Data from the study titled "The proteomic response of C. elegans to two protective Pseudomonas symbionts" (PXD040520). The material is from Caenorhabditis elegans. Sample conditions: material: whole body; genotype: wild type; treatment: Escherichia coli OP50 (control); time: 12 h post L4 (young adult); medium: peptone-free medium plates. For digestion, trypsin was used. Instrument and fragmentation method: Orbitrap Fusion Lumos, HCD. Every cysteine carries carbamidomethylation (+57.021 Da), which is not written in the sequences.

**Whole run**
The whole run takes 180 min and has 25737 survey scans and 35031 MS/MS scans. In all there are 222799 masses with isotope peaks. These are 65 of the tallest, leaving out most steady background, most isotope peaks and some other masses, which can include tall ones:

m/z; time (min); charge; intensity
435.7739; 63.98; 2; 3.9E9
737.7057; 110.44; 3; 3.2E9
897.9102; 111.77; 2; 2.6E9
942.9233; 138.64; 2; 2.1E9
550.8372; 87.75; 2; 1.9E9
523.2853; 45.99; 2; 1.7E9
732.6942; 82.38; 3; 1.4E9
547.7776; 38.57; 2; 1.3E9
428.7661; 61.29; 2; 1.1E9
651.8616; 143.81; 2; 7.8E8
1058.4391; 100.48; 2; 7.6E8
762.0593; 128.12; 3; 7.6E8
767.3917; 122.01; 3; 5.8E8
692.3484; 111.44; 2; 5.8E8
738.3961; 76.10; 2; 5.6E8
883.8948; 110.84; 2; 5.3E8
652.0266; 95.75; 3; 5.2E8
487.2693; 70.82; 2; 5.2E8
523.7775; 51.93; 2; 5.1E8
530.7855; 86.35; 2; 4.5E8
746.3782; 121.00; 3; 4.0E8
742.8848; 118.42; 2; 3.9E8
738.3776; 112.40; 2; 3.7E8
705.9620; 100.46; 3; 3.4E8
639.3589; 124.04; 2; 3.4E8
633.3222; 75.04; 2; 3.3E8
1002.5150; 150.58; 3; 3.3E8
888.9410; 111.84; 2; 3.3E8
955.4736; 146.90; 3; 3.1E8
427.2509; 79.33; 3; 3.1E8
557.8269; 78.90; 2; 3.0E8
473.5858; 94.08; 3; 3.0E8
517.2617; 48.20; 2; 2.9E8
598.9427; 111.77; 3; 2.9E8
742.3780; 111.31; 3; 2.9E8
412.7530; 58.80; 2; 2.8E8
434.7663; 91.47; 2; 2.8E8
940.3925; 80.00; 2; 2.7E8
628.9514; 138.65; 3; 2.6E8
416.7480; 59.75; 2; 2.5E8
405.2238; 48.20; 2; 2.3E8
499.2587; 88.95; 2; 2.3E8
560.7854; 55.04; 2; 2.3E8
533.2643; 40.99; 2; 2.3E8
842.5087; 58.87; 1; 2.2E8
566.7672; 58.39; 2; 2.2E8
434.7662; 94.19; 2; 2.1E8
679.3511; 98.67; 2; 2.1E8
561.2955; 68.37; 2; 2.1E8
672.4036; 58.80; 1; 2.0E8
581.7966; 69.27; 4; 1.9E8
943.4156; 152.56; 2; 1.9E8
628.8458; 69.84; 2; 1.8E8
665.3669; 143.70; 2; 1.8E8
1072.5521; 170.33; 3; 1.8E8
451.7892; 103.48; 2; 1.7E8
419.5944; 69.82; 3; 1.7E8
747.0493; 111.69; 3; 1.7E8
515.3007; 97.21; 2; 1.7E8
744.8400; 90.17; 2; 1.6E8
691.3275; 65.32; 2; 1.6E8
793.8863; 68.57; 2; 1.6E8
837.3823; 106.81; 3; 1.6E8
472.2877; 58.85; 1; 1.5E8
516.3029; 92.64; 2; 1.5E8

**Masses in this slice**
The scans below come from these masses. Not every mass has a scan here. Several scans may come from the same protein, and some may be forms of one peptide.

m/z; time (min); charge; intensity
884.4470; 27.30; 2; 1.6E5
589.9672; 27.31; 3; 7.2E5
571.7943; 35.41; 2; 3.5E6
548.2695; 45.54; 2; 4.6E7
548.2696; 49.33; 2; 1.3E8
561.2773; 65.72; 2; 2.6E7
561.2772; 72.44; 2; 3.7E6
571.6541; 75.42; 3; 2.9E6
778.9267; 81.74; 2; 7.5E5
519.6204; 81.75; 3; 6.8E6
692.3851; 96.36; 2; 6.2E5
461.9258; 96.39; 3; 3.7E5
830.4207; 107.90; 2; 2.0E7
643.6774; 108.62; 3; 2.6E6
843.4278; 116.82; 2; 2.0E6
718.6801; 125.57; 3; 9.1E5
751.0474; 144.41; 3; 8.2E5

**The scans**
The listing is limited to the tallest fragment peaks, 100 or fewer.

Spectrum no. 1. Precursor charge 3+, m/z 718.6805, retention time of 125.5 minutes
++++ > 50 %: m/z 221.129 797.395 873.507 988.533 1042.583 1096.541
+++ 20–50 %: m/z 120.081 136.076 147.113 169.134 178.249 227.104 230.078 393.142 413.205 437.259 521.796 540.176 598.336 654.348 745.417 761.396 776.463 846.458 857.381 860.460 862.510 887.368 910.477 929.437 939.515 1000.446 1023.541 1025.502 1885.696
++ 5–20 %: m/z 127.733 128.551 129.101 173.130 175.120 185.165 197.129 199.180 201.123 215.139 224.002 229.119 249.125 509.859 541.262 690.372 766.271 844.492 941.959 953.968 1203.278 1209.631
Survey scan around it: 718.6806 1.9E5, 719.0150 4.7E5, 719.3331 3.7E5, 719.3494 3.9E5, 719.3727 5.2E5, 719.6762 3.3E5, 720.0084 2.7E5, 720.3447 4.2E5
Best match: DNYM(+15.99)PEISTVDPSQLTSIK
ID confidence: 0.90
Close rivals: -
Fragment annotation: 147.11 [y1], 776.46 [y7], 873.51 [y8], 437.26 [y8(2+)], 988.53 [y9], 230.08 [b2], 393.14 [b3], 540.18 [b4], 766.27 [b6], 129.10 [y1-H2O], 953.97 [y17-H2O(2+)], 413.21 [internal TVDP], 136.08 [imm Y]

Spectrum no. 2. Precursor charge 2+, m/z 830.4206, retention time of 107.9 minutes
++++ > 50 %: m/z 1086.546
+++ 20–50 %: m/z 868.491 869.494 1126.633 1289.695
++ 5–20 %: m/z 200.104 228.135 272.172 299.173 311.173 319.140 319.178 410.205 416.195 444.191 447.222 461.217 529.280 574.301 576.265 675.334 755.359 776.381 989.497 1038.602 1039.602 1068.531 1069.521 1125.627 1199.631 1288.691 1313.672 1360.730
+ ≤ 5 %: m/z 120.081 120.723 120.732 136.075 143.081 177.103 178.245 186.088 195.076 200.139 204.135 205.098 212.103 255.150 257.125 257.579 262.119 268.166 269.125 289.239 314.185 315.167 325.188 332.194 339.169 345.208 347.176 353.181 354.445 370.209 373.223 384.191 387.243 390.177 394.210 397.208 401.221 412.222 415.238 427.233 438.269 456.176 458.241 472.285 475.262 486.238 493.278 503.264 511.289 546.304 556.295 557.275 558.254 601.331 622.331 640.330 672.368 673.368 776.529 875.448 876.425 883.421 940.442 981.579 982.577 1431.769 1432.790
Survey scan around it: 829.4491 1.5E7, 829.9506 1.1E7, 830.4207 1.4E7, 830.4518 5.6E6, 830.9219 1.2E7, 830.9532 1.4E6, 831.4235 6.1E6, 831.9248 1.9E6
Best match: AAGFNLPNVTVEDQGK
ID confidence: 0.99
Close rivals: -
Fragment annotation: 204.14 [y2], 332.19 [y3], 447.22 [y4], 576.27 [y5], 675.33 [y6], 776.38 [y7], 875.45 [y8], 989.50 [y9], 1086.55 [y10], 1199.63 [y11], 1313.67 [y12], 143.08 [b2], 200.10 [b3], 347.18 [b4], 461.22 [b5], 574.30 [b6], 314.19 [y3-H2O], 315.17 [y3-NH3], 558.25 [y5-H2O], 1068.53 [y10-H2O], 1069.52 [y10-NH3], 444.19 [b5-NH3], 556.30 [b6-H2O], 557.28 [b6-NH3], 319.18 [a4], 546.30 [a6], 311.17 [internal PNV], 319.14 [internal GFN], 325.19 [internal NLP], 390.18 [internal AGFN], 412.22 [internal PNVT], 511.29 [internal PNVTV], 640.33 [internal PNVTVE], 120.08 [imm F]

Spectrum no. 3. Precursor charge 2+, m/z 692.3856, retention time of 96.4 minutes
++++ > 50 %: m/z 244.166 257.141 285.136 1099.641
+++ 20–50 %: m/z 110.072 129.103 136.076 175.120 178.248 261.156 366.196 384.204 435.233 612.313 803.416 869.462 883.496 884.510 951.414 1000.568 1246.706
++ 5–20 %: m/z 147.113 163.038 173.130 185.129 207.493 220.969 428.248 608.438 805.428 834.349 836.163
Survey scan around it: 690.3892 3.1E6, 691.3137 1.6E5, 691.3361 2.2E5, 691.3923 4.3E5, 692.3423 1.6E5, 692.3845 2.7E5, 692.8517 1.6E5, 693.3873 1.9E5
Best match: HFVDISVAVATPK
ID confidence: 0.99
Close rivals: -
Fragment annotation: 147.11 [y1], 244.17 [y2], 1000.57 [y10], 1099.64 [y11], 1246.71 [y12], 285.14 [b2], 384.20 [b3], 612.31 [b5], 869.46 [b8], 435.23 [b8(2+)], 129.10 [y1-H2O], 366.20 [b3-H2O], 257.14 [a2], 110.07 [imm H]

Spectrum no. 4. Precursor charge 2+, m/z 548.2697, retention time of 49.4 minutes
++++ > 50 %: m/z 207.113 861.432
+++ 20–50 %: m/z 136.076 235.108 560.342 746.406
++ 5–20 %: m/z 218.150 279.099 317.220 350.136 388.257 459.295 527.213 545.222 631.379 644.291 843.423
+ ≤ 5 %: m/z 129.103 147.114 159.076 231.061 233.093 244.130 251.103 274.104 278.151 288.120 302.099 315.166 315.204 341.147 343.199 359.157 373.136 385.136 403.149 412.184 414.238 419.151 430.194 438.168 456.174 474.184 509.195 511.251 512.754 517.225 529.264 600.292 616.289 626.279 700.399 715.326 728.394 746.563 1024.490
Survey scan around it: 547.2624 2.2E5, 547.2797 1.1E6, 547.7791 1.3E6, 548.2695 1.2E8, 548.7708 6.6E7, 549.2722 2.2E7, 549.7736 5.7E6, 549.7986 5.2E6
Best match: SFDDDKQIK
ID confidence: 0.40
Close rivals: -
Fragment annotation: 147.11 [y1], 388.26 [y3], 631.38 [y5], 746.41 [y6], 861.43 [y7], 235.11 [b2], 350.14 [b3], 129.10 [y1-H2O], 728.39 [y6-H2O], 843.42 [y7-H2O], 207.11 [a2], 231.06 [internal DD], 244.13 [internal DK], 359.16 [internal DDK], 474.18 [internal DDDK]

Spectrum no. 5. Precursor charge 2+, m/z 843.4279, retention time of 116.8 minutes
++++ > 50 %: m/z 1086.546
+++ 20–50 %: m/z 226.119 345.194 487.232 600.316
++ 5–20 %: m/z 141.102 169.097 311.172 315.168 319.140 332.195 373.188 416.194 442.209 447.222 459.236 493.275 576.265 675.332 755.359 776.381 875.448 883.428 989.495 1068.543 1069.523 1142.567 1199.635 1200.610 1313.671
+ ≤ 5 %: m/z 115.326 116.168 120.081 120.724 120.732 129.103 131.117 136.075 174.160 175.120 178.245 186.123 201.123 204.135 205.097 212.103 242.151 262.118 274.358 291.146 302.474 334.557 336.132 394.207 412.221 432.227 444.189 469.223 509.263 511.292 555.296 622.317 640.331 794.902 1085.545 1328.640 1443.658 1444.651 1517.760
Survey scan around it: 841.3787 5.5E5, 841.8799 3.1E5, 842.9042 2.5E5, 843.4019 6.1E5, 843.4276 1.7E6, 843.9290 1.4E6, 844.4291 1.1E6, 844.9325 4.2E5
Against scan 2, the neutral mass is about 26.01 Da heavier. The peaks in common include scan 2's y5, y6, y7, y8, y9, y10, y11 and y12. Moved by the same mass: scan 2's b2 to 169.10, b3 to 226.12, b4 to 373.19, b5 to 487.23, b6 to 600.32.
Best match: (+26.02)-AAGFNLPNVTVEDQGK
ID confidence: 0.90
Close rivals: -
Fragment annotation: 204.14 [y2], 332.20 [y3], 447.22 [y4], 576.27 [y5], 675.33 [y6], 776.38 [y7], 875.45 [y8], 989.50 [y9], 1086.55 [y10], 1199.64 [y11], 1313.67 [y12], 1517.76 [y14], 794.90 [y15(2+)], 169.10 [b2], 226.12 [b3], 373.19 [b4], 487.23 [b5], 600.32 [b6], 129.10 [y1-H2O], 186.12 [y2-H2O], 315.17 [y3-NH3], 1068.54 [y10-H2O], 1069.52 [y10-NH3], 469.22 [b5-H2O], 141.10 [a2], 345.19 [a4], 459.24 [a5], 201.12 [internal VT], 205.10 [internal GF], 212.10 [internal PN], 262.12 [internal FN], 311.17 [internal PNV], 319.14 [internal GFN], 412.22 [internal PNVT], 432.23 [internal GFNL], 511.29 [internal PNVTV], 640.33 [internal PNVTVE], 120.08 [imm F]

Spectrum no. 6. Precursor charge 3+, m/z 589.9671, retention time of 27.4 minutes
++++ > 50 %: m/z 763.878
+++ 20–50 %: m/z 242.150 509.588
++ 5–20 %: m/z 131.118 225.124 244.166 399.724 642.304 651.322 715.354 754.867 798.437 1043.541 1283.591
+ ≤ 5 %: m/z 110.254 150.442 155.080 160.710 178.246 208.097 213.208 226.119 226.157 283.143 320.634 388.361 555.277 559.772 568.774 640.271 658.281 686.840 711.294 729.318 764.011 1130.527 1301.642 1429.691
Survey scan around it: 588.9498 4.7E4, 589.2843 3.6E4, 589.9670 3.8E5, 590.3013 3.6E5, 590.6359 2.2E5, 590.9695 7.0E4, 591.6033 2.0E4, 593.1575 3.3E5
Best match: LQPGAGGGSSSAPAKEEPK
ID confidence: 0.90
Close rivals: -
Fragment annotation: 244.17 [y2], 798.44 [y7], 399.72 [y7(2+)], 1043.54 [y10], 1301.64 [y14], 651.32 [y14(2+)], 686.84 [y15(2+)], 1429.69 [y16], 715.35 [y16(2+)], 763.88 [y17(2+)], 509.59 [y17(3+)], 242.15 [b2], 226.16 [y2-H2O], 754.87 [y17-H2O(2+)], 225.12 [b2-NH3], 155.08 [internal PG], 226.12 [internal QP], 283.14 [internal QPG], 555.28 [internal PAKEE]

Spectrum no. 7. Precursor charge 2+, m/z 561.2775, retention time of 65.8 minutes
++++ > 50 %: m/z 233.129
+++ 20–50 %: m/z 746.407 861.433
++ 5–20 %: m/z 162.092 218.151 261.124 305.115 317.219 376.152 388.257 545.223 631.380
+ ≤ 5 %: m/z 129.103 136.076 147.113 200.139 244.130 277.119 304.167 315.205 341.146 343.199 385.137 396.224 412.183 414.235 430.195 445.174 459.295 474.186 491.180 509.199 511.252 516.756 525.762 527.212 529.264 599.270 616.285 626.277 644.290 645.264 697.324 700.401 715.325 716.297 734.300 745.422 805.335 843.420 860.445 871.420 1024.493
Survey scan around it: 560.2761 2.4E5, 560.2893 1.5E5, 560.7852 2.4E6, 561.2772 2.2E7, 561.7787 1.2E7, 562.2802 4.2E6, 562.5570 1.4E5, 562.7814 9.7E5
Best match: (+26.02)-SFDDDKQIK
ID confidence: 0.65
Close rivals: (+26.02)-SDFDDKQIK (prob. 0.05)
The peaks leave doubt about the order of one residue pair.
Fragment annotation under the best match: 147.11 [y1], 388.26 [y3], 631.38 [y5], 746.41 [y6], 861.43 [y7], 261.12 [b2], 376.15 [b3], 491.18 [b4], 734.30 [b6], 129.10 [y1-H2O], 843.42 [y7-H2O], 716.30 [b6-H2O], 233.13 [a2], 244.13 [internal DK], 474.19 [internal DDDK]

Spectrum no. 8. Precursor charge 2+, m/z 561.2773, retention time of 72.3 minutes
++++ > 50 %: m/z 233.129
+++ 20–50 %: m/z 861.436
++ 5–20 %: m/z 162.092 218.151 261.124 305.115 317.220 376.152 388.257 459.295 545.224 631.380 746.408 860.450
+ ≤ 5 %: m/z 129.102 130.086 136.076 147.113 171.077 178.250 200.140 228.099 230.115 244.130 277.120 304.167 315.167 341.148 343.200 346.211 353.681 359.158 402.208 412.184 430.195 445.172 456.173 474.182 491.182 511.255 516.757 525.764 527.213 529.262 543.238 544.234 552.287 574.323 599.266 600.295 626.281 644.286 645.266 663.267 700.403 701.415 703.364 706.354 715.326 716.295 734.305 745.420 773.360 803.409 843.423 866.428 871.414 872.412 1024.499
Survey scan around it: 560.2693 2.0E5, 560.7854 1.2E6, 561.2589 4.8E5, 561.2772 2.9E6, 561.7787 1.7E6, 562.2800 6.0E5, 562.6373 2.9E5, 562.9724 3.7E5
Best match: (+26.02)-SFDDDKQIK
ID confidence: 0.65
Close rivals: (+26.02)-SDFDDKQIK (prob. 0.05)
The peaks leave doubt about the order of one residue pair.
Fragment annotation under the best match: 147.11 [y1], 388.26 [y3], 631.38 [y5], 746.41 [y6], 861.44 [y7], 261.12 [b2], 376.15 [b3], 491.18 [b4], 734.31 [b6], 129.10 [y1-H2O], 130.09 [y1-NH3], 843.42 [y7-H2O], 716.30 [b6-H2O], 233.13 [a2], 244.13 [internal DK], 359.16 [internal DDK], 474.18 [internal DDDK]

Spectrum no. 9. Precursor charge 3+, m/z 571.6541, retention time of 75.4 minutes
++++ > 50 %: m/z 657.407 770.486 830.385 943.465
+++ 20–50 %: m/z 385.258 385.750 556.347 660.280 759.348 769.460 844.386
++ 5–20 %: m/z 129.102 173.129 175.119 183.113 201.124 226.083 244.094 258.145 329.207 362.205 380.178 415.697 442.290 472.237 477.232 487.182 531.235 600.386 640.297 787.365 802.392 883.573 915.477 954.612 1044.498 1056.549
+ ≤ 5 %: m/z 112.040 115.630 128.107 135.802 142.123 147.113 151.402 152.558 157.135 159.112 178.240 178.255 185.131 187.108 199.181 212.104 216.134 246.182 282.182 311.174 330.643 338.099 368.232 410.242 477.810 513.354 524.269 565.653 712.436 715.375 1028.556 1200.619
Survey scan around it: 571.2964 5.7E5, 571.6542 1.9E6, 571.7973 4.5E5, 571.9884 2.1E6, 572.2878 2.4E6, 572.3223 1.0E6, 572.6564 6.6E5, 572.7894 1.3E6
Best match: RVCDEVAIIGSKPLR
ID confidence: 0.99
Close rivals: -
Fragment annotation: 175.12 [y1], 385.26 [y3], 513.35 [y4], 600.39 [y5], 657.41 [y6], 329.21 [y6(2+)], 770.49 [y7], 385.75 [y7(2+)], 883.57 [y8], 442.29 [y8(2+)], 954.61 [y9], 477.81 [y9(2+)], 531.24 [b4], 660.28 [b5], 330.64 [b5(2+)], 759.35 [b6], 380.18 [b6(2+)], 830.39 [b7], 415.70 [b7(2+)], 943.47 [b8], 472.24 [b8(2+)], 1056.55 [b9], 1200.62 [b11], 368.23 [y3-NH3], 802.39 [a7], 915.48 [a8], 1028.56 [a9], 565.65 [parent-H2O(3+)], 157.14 [internal AI-CO], 185.13 [internal AI], 216.13 [internal SK], 258.15 [internal IGS]

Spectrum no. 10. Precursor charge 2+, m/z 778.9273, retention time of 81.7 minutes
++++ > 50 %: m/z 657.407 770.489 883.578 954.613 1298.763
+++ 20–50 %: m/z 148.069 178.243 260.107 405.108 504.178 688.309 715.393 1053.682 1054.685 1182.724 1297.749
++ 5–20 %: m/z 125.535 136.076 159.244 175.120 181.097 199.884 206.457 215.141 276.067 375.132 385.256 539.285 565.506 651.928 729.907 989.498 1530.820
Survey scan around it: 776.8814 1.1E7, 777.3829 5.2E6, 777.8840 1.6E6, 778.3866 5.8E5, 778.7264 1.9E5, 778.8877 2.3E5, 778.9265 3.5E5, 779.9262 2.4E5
Against scan 9, this peptide measures about 156.10 Da lighter. Recurring here: that scan's y1, y3, y6, y7, y8 and y9. Moved by the same mass: that scan's b4 to 375.13 (b3 here), b5 to 504.18 (b4 here).
Best match: VCDEVAIIGSKPLR
ID confidence: 0.99
Close rivals: -
Fragment annotation: 175.12 [y1], 385.26 [y3], 657.41 [y6], 770.49 [y7], 883.58 [y8], 954.61 [y9], 1053.68 [y10], 1182.72 [y11], 1297.75 [y12], 260.11 [b2], 375.13 [b3], 504.18 [b4], 276.07 [internal CD], 405.11 [internal CDE], 1054.69 [y10+i], 1298.76 [y12+i]

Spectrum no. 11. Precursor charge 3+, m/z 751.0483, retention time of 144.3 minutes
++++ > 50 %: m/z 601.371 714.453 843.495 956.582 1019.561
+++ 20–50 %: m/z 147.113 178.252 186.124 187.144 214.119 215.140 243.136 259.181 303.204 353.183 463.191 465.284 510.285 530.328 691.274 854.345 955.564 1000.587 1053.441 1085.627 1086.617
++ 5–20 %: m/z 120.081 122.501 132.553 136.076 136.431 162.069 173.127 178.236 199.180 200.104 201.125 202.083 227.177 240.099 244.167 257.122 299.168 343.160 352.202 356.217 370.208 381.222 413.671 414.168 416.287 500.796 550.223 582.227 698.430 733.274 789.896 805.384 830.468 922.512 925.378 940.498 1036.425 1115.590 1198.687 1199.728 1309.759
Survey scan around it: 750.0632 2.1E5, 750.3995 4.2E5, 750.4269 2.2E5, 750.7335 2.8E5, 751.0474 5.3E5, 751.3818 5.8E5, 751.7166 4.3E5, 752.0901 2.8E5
Best match: NVESM(+15.99)NYAQIELELANLGVK
ID confidence: 0.99
Close rivals: -
Fragment annotation: 147.11 [y1], 303.20 [y3], 416.29 [y4], 530.33 [y5], 601.37 [y6], 714.45 [y7], 843.50 [y8], 956.58 [y9], 1085.63 [y10], 214.12 [b2], 343.16 [b3], 691.27 [b6], 854.35 [b7], 925.38 [b8], 1053.44 [b9], 1309.76 [y12-NH3], 1036.43 [b9-NH3], 186.12 [a2], 200.10 [internal AQ], 215.14 [internal IE-CO], 243.14 [internal IE], 356.22 [internal IEL], 463.19 [internal VESM(+15.99)], 136.08 [imm Y]

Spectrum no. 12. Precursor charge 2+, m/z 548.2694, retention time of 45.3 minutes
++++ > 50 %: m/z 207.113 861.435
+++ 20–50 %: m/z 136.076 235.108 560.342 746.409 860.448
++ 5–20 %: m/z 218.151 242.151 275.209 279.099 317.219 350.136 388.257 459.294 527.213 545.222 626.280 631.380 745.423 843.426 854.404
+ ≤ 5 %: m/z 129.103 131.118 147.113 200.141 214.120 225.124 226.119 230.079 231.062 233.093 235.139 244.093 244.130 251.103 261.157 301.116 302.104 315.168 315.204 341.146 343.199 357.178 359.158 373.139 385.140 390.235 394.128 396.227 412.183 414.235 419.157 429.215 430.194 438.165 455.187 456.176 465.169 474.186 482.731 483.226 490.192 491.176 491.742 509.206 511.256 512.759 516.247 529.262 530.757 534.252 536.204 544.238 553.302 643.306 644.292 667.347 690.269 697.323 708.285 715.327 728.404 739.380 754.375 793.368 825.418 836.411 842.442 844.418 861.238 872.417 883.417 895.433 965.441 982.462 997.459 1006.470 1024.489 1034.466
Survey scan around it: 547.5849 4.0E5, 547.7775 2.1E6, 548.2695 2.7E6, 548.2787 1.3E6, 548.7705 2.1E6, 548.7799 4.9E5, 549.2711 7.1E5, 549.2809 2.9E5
Best match: unidentified

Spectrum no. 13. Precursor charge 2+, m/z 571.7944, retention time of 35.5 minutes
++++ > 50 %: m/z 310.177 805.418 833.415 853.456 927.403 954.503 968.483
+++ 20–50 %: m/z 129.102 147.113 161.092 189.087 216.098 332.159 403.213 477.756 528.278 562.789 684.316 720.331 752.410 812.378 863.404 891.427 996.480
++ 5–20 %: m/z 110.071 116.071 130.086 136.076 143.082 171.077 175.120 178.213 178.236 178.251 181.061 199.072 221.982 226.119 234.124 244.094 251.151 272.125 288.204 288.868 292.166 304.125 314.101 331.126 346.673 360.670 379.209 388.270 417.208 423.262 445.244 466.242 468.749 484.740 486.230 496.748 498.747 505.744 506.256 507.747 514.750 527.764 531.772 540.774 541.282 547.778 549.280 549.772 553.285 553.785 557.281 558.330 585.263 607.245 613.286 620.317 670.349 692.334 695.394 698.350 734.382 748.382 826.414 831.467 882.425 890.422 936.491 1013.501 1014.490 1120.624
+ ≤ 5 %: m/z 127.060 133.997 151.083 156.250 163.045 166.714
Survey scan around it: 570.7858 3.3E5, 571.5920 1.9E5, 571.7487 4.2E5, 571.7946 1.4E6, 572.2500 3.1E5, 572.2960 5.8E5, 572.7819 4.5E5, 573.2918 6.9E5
Best match: no confident match

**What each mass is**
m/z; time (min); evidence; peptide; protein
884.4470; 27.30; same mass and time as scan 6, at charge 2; LQPGAGGGSSSAPAKEEPK; dlst-1
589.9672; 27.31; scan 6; LQPGAGGGSSSAPAKEEPK; dlst-1
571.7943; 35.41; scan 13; no label; -
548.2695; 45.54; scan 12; no label; -
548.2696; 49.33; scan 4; SFDDDKQIK (only a guess); -
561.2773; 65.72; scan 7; (+26.02)-SFDDDKQIK (uncertain); -
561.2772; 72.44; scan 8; (+26.02)-SFDDDKQIK (uncertain); -
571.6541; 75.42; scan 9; RVCDEVAIIGSKPLR; rps-17
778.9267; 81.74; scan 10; VCDEVAIIGSKPLR; rps-17
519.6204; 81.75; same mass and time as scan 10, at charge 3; VCDEVAIIGSKPLR; rps-17
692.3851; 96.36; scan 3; HFVDISVAVATPK; dlst-1
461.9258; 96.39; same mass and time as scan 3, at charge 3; HFVDISVAVATPK; dlst-1
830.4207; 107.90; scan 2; AAGFNLPNVTVEDQGK; rps-17
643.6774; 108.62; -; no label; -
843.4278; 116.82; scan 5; (+26.02)-AAGFNLPNVTVEDQGK; rps-17
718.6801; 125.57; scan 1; DNYM(+15.99)PEISTVDPSQLTSIK; rps-17
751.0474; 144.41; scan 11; NVESM(+15.99)NYAQIELELANLGVK; dlst-1

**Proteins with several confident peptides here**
- Scans 1, 2, 5, 9 and 10: 4 peptides of Small ribosomal subunit protein eS17 (rps-17, O01692). These scans cover residues 33-47, 82-100 and 111-126 of its 130 residues.
- Scans 3, 6 and 11: 3 peptides of Dihydrolipoyllysine-residue succinyltransferase component of 2-oxoglutarate dehydrogenase complex, mitochondrial (dlst-1, O45148). These scans cover residues 136-154, 323-335 and 344-363 of its 463 residues.